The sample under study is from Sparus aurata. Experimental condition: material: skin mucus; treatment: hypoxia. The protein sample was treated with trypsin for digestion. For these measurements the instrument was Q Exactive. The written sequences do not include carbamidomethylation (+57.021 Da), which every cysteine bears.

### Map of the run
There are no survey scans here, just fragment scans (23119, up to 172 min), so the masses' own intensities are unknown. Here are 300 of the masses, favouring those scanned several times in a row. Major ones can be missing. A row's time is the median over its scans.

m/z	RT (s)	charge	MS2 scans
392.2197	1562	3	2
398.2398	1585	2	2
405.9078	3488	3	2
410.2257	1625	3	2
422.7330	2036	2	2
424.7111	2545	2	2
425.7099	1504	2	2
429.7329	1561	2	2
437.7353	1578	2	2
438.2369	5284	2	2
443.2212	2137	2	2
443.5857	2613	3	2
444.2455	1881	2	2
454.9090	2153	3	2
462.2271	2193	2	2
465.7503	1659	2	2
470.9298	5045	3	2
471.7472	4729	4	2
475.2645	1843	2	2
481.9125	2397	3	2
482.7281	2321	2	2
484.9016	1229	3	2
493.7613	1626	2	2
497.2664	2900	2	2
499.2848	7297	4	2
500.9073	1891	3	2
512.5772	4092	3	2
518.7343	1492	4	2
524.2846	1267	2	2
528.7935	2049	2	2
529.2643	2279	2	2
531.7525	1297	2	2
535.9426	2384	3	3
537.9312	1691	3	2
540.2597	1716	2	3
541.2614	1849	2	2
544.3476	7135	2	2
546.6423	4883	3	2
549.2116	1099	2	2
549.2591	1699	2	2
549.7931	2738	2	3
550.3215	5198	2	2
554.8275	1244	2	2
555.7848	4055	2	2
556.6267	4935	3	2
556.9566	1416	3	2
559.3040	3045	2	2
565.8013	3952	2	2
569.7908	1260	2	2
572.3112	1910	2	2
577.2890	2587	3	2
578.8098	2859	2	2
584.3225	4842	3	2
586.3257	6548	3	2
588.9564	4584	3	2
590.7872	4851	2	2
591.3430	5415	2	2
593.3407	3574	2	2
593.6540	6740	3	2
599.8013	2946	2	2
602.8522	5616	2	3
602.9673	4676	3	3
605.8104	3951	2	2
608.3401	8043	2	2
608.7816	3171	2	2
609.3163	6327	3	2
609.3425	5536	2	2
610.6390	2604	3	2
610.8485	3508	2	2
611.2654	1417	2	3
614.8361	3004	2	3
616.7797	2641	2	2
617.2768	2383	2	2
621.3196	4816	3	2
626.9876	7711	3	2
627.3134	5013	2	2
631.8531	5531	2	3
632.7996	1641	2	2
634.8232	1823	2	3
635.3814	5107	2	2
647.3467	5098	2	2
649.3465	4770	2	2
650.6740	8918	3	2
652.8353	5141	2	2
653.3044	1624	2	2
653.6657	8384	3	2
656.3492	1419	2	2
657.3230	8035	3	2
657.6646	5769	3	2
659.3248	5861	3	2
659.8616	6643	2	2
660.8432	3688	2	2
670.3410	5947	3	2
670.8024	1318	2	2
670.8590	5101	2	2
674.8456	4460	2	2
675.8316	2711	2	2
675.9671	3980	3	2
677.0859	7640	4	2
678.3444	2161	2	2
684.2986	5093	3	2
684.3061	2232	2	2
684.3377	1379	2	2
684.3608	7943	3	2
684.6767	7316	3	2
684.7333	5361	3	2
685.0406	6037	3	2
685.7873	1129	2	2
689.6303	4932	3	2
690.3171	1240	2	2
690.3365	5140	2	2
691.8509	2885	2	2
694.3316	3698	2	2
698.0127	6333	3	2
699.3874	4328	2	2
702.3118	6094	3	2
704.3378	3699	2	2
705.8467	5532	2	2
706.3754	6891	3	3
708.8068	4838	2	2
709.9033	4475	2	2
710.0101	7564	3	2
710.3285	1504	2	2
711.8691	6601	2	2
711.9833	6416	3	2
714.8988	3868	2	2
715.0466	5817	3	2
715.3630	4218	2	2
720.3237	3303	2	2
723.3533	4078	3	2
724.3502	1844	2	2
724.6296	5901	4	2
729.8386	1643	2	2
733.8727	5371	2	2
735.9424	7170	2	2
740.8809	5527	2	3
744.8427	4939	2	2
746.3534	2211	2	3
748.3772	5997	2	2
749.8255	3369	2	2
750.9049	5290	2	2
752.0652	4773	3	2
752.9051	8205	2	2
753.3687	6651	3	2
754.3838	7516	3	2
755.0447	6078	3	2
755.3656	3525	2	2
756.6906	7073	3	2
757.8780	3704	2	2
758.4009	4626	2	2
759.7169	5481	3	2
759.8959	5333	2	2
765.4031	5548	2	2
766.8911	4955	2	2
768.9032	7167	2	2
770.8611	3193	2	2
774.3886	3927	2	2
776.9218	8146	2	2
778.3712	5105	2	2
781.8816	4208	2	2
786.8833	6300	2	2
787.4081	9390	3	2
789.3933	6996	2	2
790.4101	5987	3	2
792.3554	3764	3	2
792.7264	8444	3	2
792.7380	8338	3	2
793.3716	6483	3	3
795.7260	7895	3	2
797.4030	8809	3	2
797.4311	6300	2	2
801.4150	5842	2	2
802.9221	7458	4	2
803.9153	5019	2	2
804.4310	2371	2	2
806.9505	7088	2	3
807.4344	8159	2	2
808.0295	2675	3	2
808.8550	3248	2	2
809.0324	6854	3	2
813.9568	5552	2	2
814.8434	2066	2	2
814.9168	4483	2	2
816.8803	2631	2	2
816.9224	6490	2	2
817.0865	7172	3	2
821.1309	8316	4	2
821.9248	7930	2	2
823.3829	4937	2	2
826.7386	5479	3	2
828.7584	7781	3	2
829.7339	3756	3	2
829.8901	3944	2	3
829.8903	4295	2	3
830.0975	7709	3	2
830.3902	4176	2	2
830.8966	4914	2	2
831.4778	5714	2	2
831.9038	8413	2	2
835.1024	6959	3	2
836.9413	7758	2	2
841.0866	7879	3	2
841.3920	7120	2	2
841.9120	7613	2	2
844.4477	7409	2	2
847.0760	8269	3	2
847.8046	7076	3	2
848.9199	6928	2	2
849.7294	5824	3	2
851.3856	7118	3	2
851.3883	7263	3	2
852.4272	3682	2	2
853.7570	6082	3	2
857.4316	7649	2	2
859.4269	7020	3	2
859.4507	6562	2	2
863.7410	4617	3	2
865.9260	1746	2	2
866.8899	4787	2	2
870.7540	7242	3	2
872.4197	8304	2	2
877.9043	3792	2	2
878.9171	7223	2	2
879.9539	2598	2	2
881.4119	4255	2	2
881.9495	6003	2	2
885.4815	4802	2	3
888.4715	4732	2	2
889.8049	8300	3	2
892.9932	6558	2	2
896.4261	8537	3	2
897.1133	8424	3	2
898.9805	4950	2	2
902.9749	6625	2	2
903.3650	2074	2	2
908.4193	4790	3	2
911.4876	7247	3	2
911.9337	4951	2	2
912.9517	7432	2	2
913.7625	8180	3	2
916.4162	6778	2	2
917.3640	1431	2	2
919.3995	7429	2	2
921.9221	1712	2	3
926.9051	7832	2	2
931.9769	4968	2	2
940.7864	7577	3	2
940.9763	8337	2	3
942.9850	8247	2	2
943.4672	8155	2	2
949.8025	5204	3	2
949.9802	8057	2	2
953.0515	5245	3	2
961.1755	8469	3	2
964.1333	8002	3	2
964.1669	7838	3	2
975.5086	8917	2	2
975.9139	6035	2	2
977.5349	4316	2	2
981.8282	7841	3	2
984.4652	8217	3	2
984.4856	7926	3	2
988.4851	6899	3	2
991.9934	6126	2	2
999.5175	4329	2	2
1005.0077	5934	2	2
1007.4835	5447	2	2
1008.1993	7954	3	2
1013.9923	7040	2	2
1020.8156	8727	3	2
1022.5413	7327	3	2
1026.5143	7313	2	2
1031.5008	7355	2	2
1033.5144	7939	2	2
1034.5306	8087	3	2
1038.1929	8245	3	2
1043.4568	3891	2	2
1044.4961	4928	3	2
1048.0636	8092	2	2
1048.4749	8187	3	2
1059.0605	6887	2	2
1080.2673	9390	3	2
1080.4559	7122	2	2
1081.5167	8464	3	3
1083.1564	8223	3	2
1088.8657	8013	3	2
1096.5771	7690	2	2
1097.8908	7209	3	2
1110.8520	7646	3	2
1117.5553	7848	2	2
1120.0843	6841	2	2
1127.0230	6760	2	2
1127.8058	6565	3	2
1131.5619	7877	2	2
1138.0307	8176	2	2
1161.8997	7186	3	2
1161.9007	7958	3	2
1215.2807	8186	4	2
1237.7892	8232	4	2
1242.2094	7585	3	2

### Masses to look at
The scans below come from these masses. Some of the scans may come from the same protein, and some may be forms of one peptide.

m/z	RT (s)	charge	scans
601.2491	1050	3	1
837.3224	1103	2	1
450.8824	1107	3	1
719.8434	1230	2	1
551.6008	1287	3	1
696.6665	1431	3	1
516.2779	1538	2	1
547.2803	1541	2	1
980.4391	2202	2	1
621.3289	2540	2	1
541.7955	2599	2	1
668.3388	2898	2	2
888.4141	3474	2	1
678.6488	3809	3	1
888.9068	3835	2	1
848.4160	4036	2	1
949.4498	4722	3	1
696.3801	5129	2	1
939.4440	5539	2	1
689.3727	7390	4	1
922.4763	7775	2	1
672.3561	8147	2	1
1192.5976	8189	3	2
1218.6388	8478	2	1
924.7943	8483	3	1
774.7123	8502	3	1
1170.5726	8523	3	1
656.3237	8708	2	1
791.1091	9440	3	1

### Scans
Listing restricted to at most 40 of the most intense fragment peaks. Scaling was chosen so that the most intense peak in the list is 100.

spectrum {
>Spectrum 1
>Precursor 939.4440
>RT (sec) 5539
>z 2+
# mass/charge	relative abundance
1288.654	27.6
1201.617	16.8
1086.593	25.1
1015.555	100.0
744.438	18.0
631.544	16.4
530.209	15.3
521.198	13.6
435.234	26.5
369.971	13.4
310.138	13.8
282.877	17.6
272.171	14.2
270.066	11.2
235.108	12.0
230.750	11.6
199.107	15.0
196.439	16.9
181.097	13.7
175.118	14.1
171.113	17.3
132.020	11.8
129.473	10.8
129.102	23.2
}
Call: DFPTESDAPSSPVIYPR
Est. probability: 90%
Runners-up: none close
From: a variant or close relative of MHC class II alpha antigen (Spau-DAA, Q4U1C0)
Labelled peaks: y9 = 1015.555 | y12 = 1288.654 | y3 = 435.234 | y10 = 1086.593 | y6 = 744.438 | int(PT-CO) = 171.113 | y11 = 1201.617 | int(PTESD) = 530.209 | int(PT) = 199.107 | y2 = 272.171 | y1 = 175.118 | int(PT-H2O) = 181.097 | a2 = 235.108

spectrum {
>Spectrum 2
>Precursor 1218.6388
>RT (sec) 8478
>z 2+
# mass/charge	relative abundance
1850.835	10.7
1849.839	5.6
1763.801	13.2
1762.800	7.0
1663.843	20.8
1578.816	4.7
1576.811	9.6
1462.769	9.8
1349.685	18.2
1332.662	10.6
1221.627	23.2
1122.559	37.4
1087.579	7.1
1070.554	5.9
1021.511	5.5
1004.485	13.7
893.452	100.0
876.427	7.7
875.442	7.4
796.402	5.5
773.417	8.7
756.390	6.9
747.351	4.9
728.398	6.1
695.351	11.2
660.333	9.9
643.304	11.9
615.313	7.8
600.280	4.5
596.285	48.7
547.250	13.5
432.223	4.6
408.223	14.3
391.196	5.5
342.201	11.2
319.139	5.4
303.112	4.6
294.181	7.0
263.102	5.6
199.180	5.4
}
Call: LLDFGNLSNLQVTQPTVGMNFK
Est. probability: 99%
Runners-up: none close
From: Small ribosomal subunit protein eS17 (RPS17, A0A671TLV1)
Labelled peaks: y8 = 893.452 | y5 = 596.285 | y10 = 1122.559 | y11 = 1221.627 | y15 = 1663.843 | y12 = 1349.685 | y3 = 408.223 | y9-NH3 = 1004.485 | b6-NH3 = 643.304 | b3 = 342.201 | y6 = 695.351 | y12-NH3 = 1332.662 | b6 = 660.333 | y13 = 1462.769 | y14 = 1576.811 | b7 = 773.417 | y8-NH3 = 876.427 | y8-H2O = 875.442 | b10 = 1087.579 | y2 = 294.181 | b7-NH3 = 756.390 | b10-NH3 = 1070.554 | int(DF) = 263.102 | y9 = 1021.511 | y7 = 796.402 | y3-NH3 = 391.196 | a2 = 199.180 | int(FGN) = 319.139 | int(GMN) = 303.112 | int(FGNL) = 432.223 | int(PTVGMN) = 600.280

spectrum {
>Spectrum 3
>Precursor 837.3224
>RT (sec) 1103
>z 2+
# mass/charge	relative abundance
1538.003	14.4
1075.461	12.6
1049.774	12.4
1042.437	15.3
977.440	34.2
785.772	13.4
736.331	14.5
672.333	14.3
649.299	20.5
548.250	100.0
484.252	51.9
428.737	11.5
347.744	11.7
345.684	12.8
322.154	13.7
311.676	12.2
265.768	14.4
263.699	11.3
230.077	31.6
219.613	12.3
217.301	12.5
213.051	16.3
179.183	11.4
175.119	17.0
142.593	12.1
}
Call: NDSDNSGTM[Oxidation]STPEM[Oxidation]R
Est. probability: 90%
Runners-up: none close
From: calpain-2 (U5YQL7)
Labelled peaks: y4 = 548.250 | y4-CH4SO = 484.252 | y9-CH4SO = 977.440 | b2 = 230.077 | y5 = 649.299 | y1 = 175.119 | b2-NH3 = 213.051 | y6 = 736.331 | y6-CH4SO = 672.333 | y2 = 322.154

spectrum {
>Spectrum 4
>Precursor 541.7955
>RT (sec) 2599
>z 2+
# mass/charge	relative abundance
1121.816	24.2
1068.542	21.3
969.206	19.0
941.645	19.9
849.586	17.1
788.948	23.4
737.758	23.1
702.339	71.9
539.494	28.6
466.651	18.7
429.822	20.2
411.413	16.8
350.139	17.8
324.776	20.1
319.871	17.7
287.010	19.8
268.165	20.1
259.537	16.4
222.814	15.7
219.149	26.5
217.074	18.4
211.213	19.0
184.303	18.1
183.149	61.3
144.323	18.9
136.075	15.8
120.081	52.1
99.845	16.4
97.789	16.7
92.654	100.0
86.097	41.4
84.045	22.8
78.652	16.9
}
Call: GLPIPGSQGEK
Est. probability: 60%
Runners-up: none close
From: Serine peptidase inhibitor, Kunitz type 1 a (spint1a, A0A671XD07), if the peptide is right
Labelled peaks: y7 = 702.339 | imm(L/I) = 86.097 | imm(E-H2O) = 84.045 | b3 = 268.165

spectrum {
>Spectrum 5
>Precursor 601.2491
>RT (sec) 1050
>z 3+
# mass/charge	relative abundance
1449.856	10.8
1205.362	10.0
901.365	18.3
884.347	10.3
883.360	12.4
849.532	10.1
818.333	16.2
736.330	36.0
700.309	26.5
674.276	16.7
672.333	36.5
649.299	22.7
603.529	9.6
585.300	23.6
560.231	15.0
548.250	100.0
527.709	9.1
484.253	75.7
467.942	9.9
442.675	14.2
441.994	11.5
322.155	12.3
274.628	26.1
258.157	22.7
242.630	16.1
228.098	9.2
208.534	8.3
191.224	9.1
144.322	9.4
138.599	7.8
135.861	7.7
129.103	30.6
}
Against scan 3, this peptide measures about 128.10 Da heavier. Shared peaks include scan 3's y2, y4, y5 and y6.
Call: KNDSDNSGTM[Oxidation]STPEM[Oxidation]R
Est. probability: 99%
Runners-up: none close
From: calpain-2 (U5YQL7)
Labelled peaks: y4 = 548.250 | y4-CH4SO = 484.253 | y6-CH4SO = 672.333 | y6 = 736.330 | y4++ = 274.628 | y5-CH4SO = 585.300 | y5 = 649.299 | y2-CH4SO = 258.157 | b9-H2O = 901.365 | b6 = 674.276 | b8 = 818.333 | y4-CH4SO++ = 242.630 | b5 = 560.231 | y7 = 883.360 | y2 = 322.155

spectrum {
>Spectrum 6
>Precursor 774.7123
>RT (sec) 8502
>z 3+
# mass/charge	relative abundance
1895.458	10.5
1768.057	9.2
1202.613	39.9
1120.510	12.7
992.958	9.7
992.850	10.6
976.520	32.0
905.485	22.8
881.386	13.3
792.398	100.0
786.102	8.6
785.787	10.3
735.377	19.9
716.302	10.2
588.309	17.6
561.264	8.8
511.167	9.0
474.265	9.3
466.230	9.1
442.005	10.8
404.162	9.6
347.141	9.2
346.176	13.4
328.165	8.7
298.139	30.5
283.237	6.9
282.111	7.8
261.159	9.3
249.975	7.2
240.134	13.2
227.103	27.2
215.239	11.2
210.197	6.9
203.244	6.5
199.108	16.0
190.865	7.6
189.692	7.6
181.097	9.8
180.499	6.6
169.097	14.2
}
Call: LFCDPTFPAAPEALGFNELGR
Est. probability: 90%
Runners-up: none close
From: calpain-2 (U5YQL7)
Labelled peaks: y7 = 792.398 | y11 = 1202.613 | y9 = 976.520 | int(APE) = 298.139 | int(PE) = 227.103 | y8 = 905.485 | y6 = 735.377 | y5 = 588.309 | int(PT) = 199.108 | int(PA) = 169.097 | int(PTF) = 346.176 | b7 = 881.386 | int(PAA) = 240.134 | b10 = 1120.510 | b6-H2O = 716.302 | int(PT-H2O) = 181.097 | b2 = 261.159 | y4 = 474.265 | int(PAAPE) = 466.230 | int(PTF-H2O) = 328.165

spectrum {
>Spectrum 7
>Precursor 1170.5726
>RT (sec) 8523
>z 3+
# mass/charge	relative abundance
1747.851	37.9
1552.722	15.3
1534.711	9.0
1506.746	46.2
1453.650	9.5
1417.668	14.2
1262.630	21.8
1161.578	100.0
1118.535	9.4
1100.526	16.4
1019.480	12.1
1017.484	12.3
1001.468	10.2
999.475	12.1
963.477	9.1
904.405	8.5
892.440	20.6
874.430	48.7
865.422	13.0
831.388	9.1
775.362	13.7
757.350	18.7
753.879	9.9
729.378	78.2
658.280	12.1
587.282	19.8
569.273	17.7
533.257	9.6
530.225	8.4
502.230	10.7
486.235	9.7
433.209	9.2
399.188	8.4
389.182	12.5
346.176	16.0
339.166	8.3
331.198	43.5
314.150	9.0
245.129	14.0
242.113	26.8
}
Call: ETGPYQVELTYDGVPIPGSPFTPTAYPVSDPSK
Est. probability: 90%
Runners-up: none close
From: Filamin A (flna, A0A671TL89)
Labelled peaks: y11 = 1161.578 | y7 = 729.378 | y17++ = 874.430 | y14 = 1506.746 | y3 = 331.198 | y17 = 1747.851 | int(PGS) = 242.113 | y12 = 1262.630 | y8 = 892.440 | int(PGSPFT) = 587.282 | b7-H2O = 757.350 | b10-H2O = 1100.526 | int(PFT) = 346.176 | b14 = 1552.722 | int(PF) = 245.129 | b7 = 775.362 | y17-H2O++ = 865.422 | int(PYQ) = 389.182 | b9 = 1017.484 | b9-H2O = 999.475 | b6-H2O = 658.280 | y14++ = 753.879 | int(PGSPF) = 486.235 | y5 = 533.257 | b13 = 1453.650 | b10 = 1118.535 | int(SPFT) = 433.209 | y9 = 963.477 | b14-H2O = 1534.711 | b8 = 904.405 | b5-H2O = 530.225 | int(PVSD) = 399.188 | int(PGSP) = 339.166

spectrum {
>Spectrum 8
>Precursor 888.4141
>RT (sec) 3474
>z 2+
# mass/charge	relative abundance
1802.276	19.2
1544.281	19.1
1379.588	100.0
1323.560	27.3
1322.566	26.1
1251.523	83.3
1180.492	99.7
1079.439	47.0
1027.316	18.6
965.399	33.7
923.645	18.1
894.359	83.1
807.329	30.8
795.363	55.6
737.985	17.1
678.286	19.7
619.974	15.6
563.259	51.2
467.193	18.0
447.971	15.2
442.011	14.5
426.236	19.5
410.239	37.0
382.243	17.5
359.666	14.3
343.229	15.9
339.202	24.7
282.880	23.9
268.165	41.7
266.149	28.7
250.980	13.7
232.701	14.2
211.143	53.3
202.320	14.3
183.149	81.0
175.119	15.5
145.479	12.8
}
Call: VSPLGAATNASEDQMER
Est. probability: 99%
Runners-up: none close
From: Aminopeptidase like 1 (NPEPL1, A0A671YI76)
Labelled peaks: y13 = 1379.588 | y10 = 1180.492 | y11 = 1251.523 | y7 = 894.359 | int(PL-CO) = 183.149 | y15++ = 795.363 | int(PL) = 211.143 | y4 = 563.259 | y9 = 1079.439 | int(PLG) = 268.165 | int(PLGAA) = 410.239 | y8 = 965.399 | y6 = 807.329 | b3-H2O = 266.149 | y12 isotope = 1323.560 | y12 = 1322.566 | int(PLGA) = 339.202 | y5 = 678.286 | y1 = 175.119

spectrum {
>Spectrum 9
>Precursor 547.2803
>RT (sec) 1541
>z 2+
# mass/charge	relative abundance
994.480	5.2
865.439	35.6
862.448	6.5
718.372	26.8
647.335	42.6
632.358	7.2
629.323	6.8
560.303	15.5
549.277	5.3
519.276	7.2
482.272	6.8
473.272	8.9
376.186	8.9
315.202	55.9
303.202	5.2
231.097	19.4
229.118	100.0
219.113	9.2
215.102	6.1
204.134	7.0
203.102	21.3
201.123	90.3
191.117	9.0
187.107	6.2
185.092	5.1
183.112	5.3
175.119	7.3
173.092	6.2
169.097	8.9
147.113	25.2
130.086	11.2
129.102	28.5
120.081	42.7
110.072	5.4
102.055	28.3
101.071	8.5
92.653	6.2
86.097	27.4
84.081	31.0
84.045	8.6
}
Call: VEFASSGTPAK
Est. probability: 99%
Runners-up: none close
From: Uncharacterized protein (A0A671YKG0)
Labelled peaks: b2 = 229.118 | a2 = 201.123 | y3 = 315.202 | imm(F) = 120.081 | y7 = 647.335 | y9 = 865.439 | imm(K-NH3) = 84.081 | y1-H2O = 129.102 | imm(E) = 102.055 | y8 = 718.372 | y1 = 147.113 | y6 = 560.303 | y1-NH3 = 130.086 | int(FA) = 219.113 | int(FA-CO) = 191.117 | int(PA) = 169.097 | y5 = 473.272 | b3 = 376.186 | imm(E-H2O) = 84.045 | y7-H2O = 629.323 | y10 = 994.480

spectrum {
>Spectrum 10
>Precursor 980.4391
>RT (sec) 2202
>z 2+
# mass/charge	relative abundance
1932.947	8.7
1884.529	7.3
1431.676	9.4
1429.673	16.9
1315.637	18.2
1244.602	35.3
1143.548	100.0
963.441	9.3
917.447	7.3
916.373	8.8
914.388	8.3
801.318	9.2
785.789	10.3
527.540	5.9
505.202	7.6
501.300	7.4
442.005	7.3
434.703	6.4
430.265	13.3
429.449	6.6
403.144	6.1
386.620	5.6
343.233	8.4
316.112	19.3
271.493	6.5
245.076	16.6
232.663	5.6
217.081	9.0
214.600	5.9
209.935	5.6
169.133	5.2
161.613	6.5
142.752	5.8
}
Call: DEASQNATPDAETEASPVK
Est. probability: 99%
Runners-up: none close
From: PDS5 cohesin associated factor A (PDS5A, A0A671TFZ7)
Labelled peaks: y11 = 1143.548 | y12 = 1244.602 | b3 = 316.112 | y13 = 1315.637 | y14 = 1429.673 | b2 = 245.076 | y4 = 430.265 | a2 = 217.081 | y3 = 343.233 | b9 = 914.388 | y5 = 501.300 | b4 = 403.144

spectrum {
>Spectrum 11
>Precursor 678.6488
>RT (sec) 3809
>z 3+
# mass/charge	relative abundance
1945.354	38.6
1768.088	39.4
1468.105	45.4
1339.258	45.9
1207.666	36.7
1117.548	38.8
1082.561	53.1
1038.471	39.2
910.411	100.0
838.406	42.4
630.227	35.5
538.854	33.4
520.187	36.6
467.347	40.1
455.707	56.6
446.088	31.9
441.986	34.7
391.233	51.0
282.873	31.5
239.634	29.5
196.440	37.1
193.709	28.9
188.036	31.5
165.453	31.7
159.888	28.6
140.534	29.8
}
Call: IVHTTDGNSAGAPCDFPFK
Est. probability: 60%
Runners-up: none close
From: Lymphocyte antigen 75 (LY75, A0A671XYD7), if the peptide is right
Labelled peaks: y7 = 910.411 | y7++ = 455.707 | y3 = 391.233 | b8 = 838.406 | y9 = 1038.471 | int(PCDF) = 520.187

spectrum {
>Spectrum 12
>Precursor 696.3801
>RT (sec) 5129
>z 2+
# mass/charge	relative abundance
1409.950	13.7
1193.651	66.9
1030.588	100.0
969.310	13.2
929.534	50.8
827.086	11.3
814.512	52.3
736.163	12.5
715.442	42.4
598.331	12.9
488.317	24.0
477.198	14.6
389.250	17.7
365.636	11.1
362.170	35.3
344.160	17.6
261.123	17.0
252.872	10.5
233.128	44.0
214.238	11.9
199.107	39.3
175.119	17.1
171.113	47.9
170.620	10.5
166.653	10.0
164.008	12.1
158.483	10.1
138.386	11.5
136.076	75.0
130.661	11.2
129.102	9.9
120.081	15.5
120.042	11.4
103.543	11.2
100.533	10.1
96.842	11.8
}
Call: TPYTDVNLVTIR
Est. probability: 99%
Runners-up: none close
From: Isocitrate dehydrogenase [NAD] subunit, mitochondrial (IDH3A, A0A671UN86)
Labelled peaks: y9 = 1030.588 | imm(Y) = 136.076 | y10 = 1193.651 | y7 = 814.512 | y8 = 929.534 | a2 = 171.113 | int(PY-CO) = 233.128 | y6 = 715.442 | b2 = 199.107 | b3 = 362.170 | y4 = 488.317 | y3 = 389.250 | b3-H2O = 344.160 | y1 = 175.119 | int(PY) = 261.123 | int(PYTD) = 477.198

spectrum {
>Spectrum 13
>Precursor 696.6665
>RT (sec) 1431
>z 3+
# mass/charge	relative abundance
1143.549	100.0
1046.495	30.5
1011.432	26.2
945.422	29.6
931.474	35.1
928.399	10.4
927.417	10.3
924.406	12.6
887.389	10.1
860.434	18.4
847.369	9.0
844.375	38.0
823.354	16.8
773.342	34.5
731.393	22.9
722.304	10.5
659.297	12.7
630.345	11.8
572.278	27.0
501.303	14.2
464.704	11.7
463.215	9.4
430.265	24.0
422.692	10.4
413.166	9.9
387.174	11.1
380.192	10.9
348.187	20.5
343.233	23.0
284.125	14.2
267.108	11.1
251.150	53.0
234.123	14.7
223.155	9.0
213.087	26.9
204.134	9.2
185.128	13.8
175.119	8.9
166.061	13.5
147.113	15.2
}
Against scan 10, the neutral mass is about 128.11 Da heavier. Shared peaks include that scan's y3, y4, y5 and y11.
Call: KDEASQNATPDAETEASPVK
Est. probability: 90%
Runners-up: none close
From: PDS5 cohesin associated factor A (PDS5A, A0A671TFZ7)
Labelled peaks: y11 = 1143.549 | b8 = 844.375 | y9 = 931.474 | b7 = 773.342 | y10 = 1046.495 | b9 = 945.422 | y11++ = 572.278 | int(PD) = 213.087 | y4 = 430.265 | y3 = 343.233 | y7 = 731.393 | y8 = 860.434 | y1 = 147.113 | int(PDA) = 284.125 | y5 = 501.303 | b6 = 659.297 | y6 = 630.345 | b9-NH3++ = 464.704 | b7++ = 387.174 | b8++ = 422.692 | b9-NH3 = 928.399 | b9-H2O = 927.417 | int(PDAE) = 413.166

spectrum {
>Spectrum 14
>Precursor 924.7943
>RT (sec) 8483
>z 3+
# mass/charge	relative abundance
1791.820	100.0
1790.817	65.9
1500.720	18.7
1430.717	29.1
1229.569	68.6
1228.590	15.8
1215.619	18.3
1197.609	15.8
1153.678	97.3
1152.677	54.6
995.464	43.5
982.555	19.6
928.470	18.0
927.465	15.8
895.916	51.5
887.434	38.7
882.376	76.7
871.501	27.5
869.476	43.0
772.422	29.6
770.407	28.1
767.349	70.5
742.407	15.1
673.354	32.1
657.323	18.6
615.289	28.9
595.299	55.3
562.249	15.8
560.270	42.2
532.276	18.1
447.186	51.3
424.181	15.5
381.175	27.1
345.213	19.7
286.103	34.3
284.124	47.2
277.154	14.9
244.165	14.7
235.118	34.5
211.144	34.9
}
Call: LPPGEYLIVPSTFEPHLN[Deamidated]GDFCIR
Est. probability: 90%
Runners-up: none close
From: calpain-2 (U5YQL7)
Labelled peaks: y15 isotope = 1791.820 | y7 = 882.376 | y6 = 767.349 | y10 = 1229.569 | y15 = 1790.817 | y4 = 595.299 | y15++ = 895.916 | int(PGEY) = 447.186 | int(PGE) = 284.124 | y8 = 995.464 | int(PGEYL) = 560.270 | b2 = 211.144 | int(PGEYLI) = 673.354 | y10++ = 615.289 | b7 = 770.407 | int(PPGE) = 381.175 | b9 = 982.555 | b6 = 657.323 | int(PSTFE) = 562.249 | a7 = 742.407

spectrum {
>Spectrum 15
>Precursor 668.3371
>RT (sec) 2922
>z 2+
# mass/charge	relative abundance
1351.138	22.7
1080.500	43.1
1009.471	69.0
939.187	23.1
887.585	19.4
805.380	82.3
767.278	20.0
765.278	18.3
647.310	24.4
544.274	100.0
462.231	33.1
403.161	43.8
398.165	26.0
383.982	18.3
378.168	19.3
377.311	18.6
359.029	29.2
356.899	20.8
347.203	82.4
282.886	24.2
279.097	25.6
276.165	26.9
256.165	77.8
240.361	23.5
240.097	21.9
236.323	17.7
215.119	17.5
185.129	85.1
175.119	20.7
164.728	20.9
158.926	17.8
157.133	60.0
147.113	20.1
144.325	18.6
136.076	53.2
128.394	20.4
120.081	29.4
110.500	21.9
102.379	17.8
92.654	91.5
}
Call: ALAAGFGTNAN[Deamidated]ATR
Est. probability: 98%
Runners-up: none close
From: calpain-2 (U5YQL7)
Labelled peaks: b2 = 185.129 | y3 = 347.203 | y8 = 805.380 | b3 = 256.165 | y10 = 1009.471 | a2 = 157.133 | y11 = 1080.500 | y4 = 462.231 | imm(F) = 120.081 | y2 = 276.165 | y6 = 647.310 | y1 = 175.119

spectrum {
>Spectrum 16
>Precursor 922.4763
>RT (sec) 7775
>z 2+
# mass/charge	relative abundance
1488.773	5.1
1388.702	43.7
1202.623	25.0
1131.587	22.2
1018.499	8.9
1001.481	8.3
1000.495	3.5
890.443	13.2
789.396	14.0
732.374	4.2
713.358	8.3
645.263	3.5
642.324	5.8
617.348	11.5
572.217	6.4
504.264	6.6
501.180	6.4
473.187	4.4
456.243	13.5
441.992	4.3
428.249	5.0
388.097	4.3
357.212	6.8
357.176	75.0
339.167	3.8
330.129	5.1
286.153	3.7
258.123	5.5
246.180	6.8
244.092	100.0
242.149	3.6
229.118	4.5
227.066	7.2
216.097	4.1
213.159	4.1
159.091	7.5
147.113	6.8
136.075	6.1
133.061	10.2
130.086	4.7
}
Call: DQLVWALQTGDLEEVK
Est. probability: 99%
Runners-up: none close
From: Myotrophin (MTPN, A0A671WRJ5)
Labelled peaks: b2 = 244.092 | b3 = 357.176 | y12 = 1388.702 | y11 = 1202.623 | y10 = 1131.587 | y7 = 789.396 | b4 = 456.243 | y8 = 890.443 | y5 = 617.348 | y9 = 1018.499 | y9-NH3 = 1001.481 | b6 = 713.358 | imm(W) = 159.091 | b2-NH3 = 227.066 | y1 = 147.113 | y3-H2O = 357.212 | y2 = 246.180 | y4 = 504.264 | b5 = 642.324 | int(WA) = 258.123 | a4 = 428.249 | y1-NH3 = 130.086 | int(DL) = 229.118 | y6 = 732.374 | a2 = 216.097 | int(LV) = 213.159 | b3-H2O = 339.167 | int(VW) = 286.153 | int(QL) = 242.149 | y9-H2O = 1000.495

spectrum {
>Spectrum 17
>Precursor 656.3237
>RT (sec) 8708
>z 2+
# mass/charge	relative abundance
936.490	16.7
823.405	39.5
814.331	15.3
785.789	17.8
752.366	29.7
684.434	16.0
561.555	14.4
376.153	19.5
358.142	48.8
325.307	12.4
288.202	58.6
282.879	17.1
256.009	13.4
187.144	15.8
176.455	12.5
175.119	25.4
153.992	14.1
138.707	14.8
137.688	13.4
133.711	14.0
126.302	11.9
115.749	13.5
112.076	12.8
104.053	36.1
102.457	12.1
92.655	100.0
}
Call: [Acetyl]-TMTLAYWDIR
Est. probability: 99%
Runners-up: none close
From: glutathione transferase (GSTM3, A0A671TME4)
Labelled peaks: y2 = 288.202 | b3-H2O = 358.142 | y6 = 823.405 | imm(M) = 104.053 | y5 = 752.366 | y1 = 175.119 | b3 = 376.153 | y7 = 936.490

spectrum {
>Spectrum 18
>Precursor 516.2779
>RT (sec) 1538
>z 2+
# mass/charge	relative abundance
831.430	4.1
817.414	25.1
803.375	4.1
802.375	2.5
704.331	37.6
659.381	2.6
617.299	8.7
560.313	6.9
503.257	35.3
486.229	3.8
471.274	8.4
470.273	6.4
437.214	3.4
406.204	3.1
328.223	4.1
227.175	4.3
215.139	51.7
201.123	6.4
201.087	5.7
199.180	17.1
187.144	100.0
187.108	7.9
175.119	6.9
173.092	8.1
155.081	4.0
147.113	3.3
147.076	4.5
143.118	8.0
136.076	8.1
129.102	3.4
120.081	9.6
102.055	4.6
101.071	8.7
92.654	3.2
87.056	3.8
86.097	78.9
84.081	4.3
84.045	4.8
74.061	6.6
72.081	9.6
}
Call: TLISNPSGSR
Est. probability: 99%
Runners-up: none close
From: Filamin A (flna, A0A671TL89)
Labelled peaks: a2 = 187.144 | imm(L/I) = 86.097 | b2 = 215.139 | y7 = 704.331 | y5 = 503.257 | y8 = 817.414 | int(LI-CO) = 199.180 | y6 = 617.299 | y1 = 175.119 | a1 = 74.061 | int(IS) = 201.123 | int(LI) = 227.175 | b3 = 328.223 | y5-NH3 = 486.229 | imm(N) = 87.056 | y4 = 406.204

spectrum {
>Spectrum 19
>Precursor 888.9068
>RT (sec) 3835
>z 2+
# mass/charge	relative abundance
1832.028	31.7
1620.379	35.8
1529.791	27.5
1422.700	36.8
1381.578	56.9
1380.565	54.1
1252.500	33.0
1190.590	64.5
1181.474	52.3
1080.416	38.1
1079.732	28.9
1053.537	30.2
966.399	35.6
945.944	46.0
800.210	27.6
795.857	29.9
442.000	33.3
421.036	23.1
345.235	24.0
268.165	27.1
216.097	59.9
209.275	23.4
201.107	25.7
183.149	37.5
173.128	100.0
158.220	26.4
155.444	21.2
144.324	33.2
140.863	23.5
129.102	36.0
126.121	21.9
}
Compared with scan 8, the neutral mass is about 0.99 Da heavier. Shifted by that mass, divided by the ion's charge: that scan's y9 to 1080.416, y10 to 1181.474, y11 to 1252.500, y13 to 1380.565, y15++ to 795.857.
Call: VSPLGAATN[Deamidated]ASEDQMER
Est. probability: 70%
Runners-up: VSPLGAATNASEDQ[Deamidated]MER 20%
Same sequence; the site is what is uncertain.
From: Aminopeptidase like 1 (NPEPL1, A0A671YI76)
Labelled peaks for the first candidate: y13 isotope = 1381.578 | y13 = 1380.565 | y10 = 1181.474 | y9 = 1080.416 | y11 = 1252.500 | y15++ = 795.857

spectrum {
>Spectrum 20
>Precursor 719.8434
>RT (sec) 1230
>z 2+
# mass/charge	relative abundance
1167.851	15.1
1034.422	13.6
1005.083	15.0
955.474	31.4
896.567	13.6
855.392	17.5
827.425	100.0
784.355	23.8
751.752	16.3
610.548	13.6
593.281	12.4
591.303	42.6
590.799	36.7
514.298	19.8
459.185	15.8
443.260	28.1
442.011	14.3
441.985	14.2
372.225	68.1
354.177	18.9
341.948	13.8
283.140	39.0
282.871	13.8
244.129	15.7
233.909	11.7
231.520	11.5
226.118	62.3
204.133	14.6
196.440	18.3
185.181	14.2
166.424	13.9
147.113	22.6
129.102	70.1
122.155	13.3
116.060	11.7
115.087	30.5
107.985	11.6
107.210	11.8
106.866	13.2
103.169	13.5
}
Call: EEPQGAPESAAPAGK
Est. probability: 99%
Runners-up: none close
From: RNA helicase (DDX39A, A0A671YEA2)
Labelled peaks: y9 = 827.425 | y1-H2O = 129.102 | y4 = 372.225 | int(GAP) = 226.118 | y13++ isotope = 591.303 | int(PQG) = 283.140 | y13++ = 590.799 | y11 = 955.474 | y5 = 443.260 | y1 = 147.113 | y6 = 514.298 | int(PQGA) = 354.177 | y2 = 204.133

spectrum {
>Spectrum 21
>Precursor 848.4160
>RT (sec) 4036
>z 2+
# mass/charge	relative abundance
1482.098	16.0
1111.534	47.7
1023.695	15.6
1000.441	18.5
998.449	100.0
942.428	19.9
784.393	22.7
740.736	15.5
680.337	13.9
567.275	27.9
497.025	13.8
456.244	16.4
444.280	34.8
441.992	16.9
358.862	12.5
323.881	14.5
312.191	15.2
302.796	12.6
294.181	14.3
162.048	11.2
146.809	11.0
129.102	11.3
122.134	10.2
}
Call: not identified

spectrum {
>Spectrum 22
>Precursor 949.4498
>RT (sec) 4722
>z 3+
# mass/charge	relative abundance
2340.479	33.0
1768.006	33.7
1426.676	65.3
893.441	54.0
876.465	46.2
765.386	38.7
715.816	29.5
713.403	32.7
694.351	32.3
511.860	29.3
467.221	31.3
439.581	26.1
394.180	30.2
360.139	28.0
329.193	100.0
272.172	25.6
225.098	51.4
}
Call: SHLEVQAQGENSPSTEEFYN[Deamidated]RIGPR
Est. probability: 70%
Runners-up: SHLEVQAQGEN[Deamidated]SPSTEEFYNRIGPR 15%
From: Uncharacterized protein (A0A671YKG0)
Labelled peaks for the first candidate: y3 = 329.193 | b8 = 893.441 | b2 = 225.098 | y7 = 876.465 | b7 = 765.386 | y6 = 713.403 | b6 = 694.351 | b4 = 467.221 | int(TEE) = 360.139 | y2 = 272.172

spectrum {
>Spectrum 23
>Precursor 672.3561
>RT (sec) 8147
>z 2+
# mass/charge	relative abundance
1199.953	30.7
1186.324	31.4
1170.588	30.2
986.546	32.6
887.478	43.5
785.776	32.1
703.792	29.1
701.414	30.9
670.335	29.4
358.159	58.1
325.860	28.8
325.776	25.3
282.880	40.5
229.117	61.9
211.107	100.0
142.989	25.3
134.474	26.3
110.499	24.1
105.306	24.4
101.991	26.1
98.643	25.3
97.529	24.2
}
Call: [Acetyl]-SVEVDALLQEAK
Est. probability: 90%
Runners-up: none close
From: Cytokine receptor-like factor 3 (LOC115575493, A0A671X5X8)
Labelled peaks: b2-H2O = 211.107 | b2 = 229.117 | b3 = 358.159 | y8 = 887.478 | y9 = 986.546 | y6 = 701.414

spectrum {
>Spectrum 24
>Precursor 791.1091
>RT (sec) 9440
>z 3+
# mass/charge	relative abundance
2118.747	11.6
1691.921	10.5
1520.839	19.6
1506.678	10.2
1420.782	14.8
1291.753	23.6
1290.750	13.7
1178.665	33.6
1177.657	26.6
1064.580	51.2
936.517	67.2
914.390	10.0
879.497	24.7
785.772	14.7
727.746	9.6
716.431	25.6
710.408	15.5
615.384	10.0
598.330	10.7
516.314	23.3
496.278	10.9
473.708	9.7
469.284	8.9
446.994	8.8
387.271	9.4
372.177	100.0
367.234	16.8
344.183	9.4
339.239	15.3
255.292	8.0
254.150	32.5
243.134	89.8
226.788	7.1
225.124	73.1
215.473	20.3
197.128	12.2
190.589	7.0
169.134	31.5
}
Call: [Acetyl]-SIEIPVGLTELLQGYTVEVLR
Est. probability: 99%
Runners-up: none close
From: cAMP-dependent protein kinase type II-alpha regulatory subunit (PRKAR2A, A0A671YT49)
Labelled peaks: b3 = 372.177 | b2 = 243.134 | b2-H2O = 225.124 | y8 = 936.517 | y9 = 1064.580 | y10 isotope = 1178.665 | int(PVG) = 254.150 | int(PV-CO) = 169.134 | y10 = 1177.657 | y6 = 716.431 | y7 = 879.497 | y4 = 516.314 | y13 = 1520.839 | int(IPVG) = 367.234 | y11 = 1290.750 | int(PV) = 197.128 | y5 = 615.384 | a3 = 344.183 | y3 = 387.271

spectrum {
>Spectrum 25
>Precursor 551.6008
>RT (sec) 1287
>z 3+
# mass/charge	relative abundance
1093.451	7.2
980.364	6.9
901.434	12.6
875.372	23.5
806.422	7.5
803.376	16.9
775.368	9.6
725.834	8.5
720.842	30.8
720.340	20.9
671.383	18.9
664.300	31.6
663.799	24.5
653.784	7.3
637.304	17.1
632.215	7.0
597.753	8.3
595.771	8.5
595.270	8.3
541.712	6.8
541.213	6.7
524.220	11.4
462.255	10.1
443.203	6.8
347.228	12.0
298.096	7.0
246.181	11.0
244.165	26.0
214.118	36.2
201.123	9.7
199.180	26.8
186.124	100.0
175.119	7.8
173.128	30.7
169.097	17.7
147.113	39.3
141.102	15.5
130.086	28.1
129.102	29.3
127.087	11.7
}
Call: NVIHDRDPEDDTVK
Est. probability: 99%
Runners-up: none close
From: Annexin (LOC115592787, A0A671XRZ8)
Labelled peaks: a2 = 186.124 | y1 = 147.113 | b2 = 214.118 | y11++ isotope = 664.300 | y12++ isotope = 720.842 | int(TV-CO) = 173.128 | y1-H2O = 129.102 | y1-NH3 = 130.086 | y11++ = 663.799 | y12++ = 720.340 | y7 = 803.376 | y3 = 347.228 | int(HDRD) = 524.220 | y2 = 246.181 | y4 = 462.255 | int(TV) = 201.123 | y10++ isotope = 595.771 | y10++ = 595.270 | b11++ = 653.784

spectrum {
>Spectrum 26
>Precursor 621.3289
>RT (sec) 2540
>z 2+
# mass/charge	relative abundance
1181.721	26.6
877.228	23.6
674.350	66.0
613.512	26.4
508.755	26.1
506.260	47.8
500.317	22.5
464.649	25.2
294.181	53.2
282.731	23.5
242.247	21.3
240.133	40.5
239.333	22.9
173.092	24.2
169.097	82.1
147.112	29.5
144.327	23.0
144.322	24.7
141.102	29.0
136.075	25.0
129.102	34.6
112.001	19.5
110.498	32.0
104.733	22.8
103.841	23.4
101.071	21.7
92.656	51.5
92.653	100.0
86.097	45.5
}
Call: APAVTQPAPDFK
Est. probability: 99%
Runners-up: none close
From: Thioredoxin-dependent peroxide reductase, mitochondrial (PRDX3, A0A671XM95)
Labelled peaks: b2 = 169.097 | y6 = 674.350 | y2 = 294.181 | y4 = 506.260 | b3 = 240.133 | y1-H2O = 129.102 | y1 = 147.112 | a2 = 141.102 | imm(Q) = 101.071

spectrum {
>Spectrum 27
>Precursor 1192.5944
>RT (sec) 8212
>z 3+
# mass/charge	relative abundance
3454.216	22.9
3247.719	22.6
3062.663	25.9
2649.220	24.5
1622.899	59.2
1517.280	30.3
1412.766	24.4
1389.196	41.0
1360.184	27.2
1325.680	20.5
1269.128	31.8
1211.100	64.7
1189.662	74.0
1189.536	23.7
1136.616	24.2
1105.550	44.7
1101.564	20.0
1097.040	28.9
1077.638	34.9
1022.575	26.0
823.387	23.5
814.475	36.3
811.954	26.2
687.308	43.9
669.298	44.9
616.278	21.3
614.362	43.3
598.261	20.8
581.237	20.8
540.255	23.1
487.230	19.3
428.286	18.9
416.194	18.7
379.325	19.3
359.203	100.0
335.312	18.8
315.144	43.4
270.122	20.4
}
Call: ETWQAALGALNPNPTDNCPLYLNHATVAALPSR
Est. probability: 90%
Runners-up: none close
From: Aminopeptidase like 1 (NPEPL1, A0A671YI76)
Labelled peaks: y3 = 359.203 | y22++ = 1211.100 | y15 = 1622.899 | b6-H2O = 669.298 | y20++ = 1105.550 | b6 = 687.308 | int(WQ) = 315.144 | y6 = 614.362 | y8 = 814.475 | y20-NH3++ = 1097.040 | y25++ = 1360.184 | y15++ = 811.954 | y10 = 1022.575 | y13 = 1412.766 | y11 = 1136.616 | b5 = 616.278 | b5-H2O = 598.261 | int(TWQA) = 487.230 | int(TWQ) = 416.194

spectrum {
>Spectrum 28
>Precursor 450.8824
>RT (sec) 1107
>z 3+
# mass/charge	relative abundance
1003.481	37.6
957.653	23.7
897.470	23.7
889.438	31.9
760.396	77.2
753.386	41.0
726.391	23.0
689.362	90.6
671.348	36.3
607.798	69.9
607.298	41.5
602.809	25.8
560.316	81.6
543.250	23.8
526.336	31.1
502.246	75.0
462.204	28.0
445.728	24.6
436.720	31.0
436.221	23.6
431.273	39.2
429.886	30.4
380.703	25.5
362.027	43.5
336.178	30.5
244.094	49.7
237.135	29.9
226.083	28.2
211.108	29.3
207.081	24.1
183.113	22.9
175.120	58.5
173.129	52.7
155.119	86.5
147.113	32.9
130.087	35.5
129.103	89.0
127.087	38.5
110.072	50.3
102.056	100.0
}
Call: M[Oxidation]SINEAEEQRK
Est. probability: 99%
Runners-up: none close
From: Desmoplakin b (LOC115591463, A0A671W820)
Labelled peaks: imm(E) = 102.056 | y5 = 689.362 | y1-H2O = 129.103 | y4 = 560.316 | y6 = 760.396 | y8++ = 502.246 | y3 = 431.273 | y8 = 1003.481 | y5-H2O = 671.348 | y1-NH3 = 130.087 | y1 = 147.113 | y7 = 889.438 | y5-H2O++ = 336.178 | b4 = 462.204 | y6++ = 380.703 | a2 = 207.081 | int(EEQR) = 543.250 | y7-H2O++ = 436.221

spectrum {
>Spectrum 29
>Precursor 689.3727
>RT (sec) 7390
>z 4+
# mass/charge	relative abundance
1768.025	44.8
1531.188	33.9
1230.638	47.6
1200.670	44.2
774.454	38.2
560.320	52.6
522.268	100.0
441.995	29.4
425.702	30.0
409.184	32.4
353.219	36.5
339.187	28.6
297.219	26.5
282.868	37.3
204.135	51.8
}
Call: AAEHLPALAVLSHTPDGATQTIAWVGK
Est. probability: 60%
Runners-up: none close
From: Aminopeptidase like 1 (NPEPL1, A0A671YI76), if the peptide is right
Labelled peaks: b5 = 522.268 | y5 = 560.320 | y2 = 204.135 | y7 = 774.454 | int(PALA) = 353.219 | b4 = 409.184

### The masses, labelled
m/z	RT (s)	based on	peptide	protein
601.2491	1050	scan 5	KNDSDNSGTM[Oxidation]STPEM[Oxidation]R	calpain-2 (U5YQL7)
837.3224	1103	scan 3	NDSDNSGTM[Oxidation]STPEM[Oxidation]R	calpain-2 (U5YQL7)
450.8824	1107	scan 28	M[Oxidation]SINEAEEQRK	Desmoplakin b (A0A671W820)
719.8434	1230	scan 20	EEPQGAPESAAPAGK	DDX39A
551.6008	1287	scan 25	NVIHDRDPEDDTVK	Annexin (A0A671XRZ8)
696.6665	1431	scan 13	KDEASQNATPDAETEASPVK	PDS5A
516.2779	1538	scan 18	TLISNPSGSR	flna
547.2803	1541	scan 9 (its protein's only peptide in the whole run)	VEFASSGTPAK	Uncharacterized protein (A0A671YKG0) (rests on one peptide)
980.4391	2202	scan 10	DEASQNATPDAETEASPVK	PDS5A
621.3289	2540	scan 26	APAVTQPAPDFK	PRDX3
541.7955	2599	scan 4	GLPIPGSQGEK (uncertain)	spint1a, if the peptide is right
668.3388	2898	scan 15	ALAAGFGTNAN[Deamidated]ATR	calpain-2 (U5YQL7)
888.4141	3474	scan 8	VSPLGAATNASEDQMER	NPEPL1
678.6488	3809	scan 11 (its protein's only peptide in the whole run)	IVHTTDGNSAGAPCDFPFK (uncertain)	LY75, if the peptide is right (rests on one peptide)
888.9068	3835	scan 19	VSPLGAATN[Deamidated]ASEDQMER (site uncertain)	NPEPL1
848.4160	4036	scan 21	unlabelled	-
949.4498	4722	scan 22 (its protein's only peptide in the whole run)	SHLEVQAQGENSPSTEEFYN[Deamidated]RIGPR (uncertain)	Uncharacterized protein (A0A671YKG0) (rests on one peptide)
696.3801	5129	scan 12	TPYTDVNLVTIR	IDH3A
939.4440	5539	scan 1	DFPTESDAPSSPVIYPR	a variant or close relative of Spau-DAA
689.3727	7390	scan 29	AAEHLPALAVLSHTPDGATQTIAWVGK (uncertain)	NPEPL1, if the peptide is right
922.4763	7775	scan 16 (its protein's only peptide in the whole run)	DQLVWALQTGDLEEVK	MTPN (rests on one peptide)
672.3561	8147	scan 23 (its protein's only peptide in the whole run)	[Acetyl]-SVEVDALLQEAK	Cytokine receptor-like factor 3 (A0A671X5X8) (rests on one peptide)
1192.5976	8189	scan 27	ETWQAALGALNPNPTDNCPLYLNHATVAALPSR	NPEPL1
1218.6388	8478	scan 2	LLDFGNLSNLQVTQPTVGMNFK	RPS17
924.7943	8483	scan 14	LPPGEYLIVPSTFEPHLN[Deamidated]GDFCIR	calpain-2 (U5YQL7)
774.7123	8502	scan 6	LFCDPTFPAAPEALGFNELGR	calpain-2 (U5YQL7)
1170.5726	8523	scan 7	ETGPYQVELTYDGVPIPGSPFTPTAYPVSDPSK	flna
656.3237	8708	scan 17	[Acetyl]-TMTLAYWDIR	GSTM3
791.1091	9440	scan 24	[Acetyl]-SIEIPVGLTELLQGYTVEVLR	PRKAR2A

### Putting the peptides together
- Scans 3, 5, 6, 14 and 15: 5 peptides of calpain-2 (U5YQL7). These scans cover residues 13-26, 45-65, 474-497 and 610-625 of its 697 residues.
- Scans 7 and 18: 2 peptides of Filamin A (flna, A0A671TL89). These scans cover residues 1039-1071 and 1228-1237 of its 2561 residues.
- Scans 8, 19 and 27: 2 peptides of Aminopeptidase like 1 (NPEPL1, A0A671YI76). These scans cover residues 50-82 and 499-515 of its 523 residues. Scan 29 may belong here too.
- Scans 9 and 22: 2 peptides of Uncharacterized protein (A0A671YKG0). These scans cover residues 155-179 and 592-602 of its 743 residues.
- Scans 10 and 13: 2 peptides of PDS5 cohesin associated factor A (PDS5A, A0A671TFZ7). These scans cover residues 1206-1225 of its 1367 residues.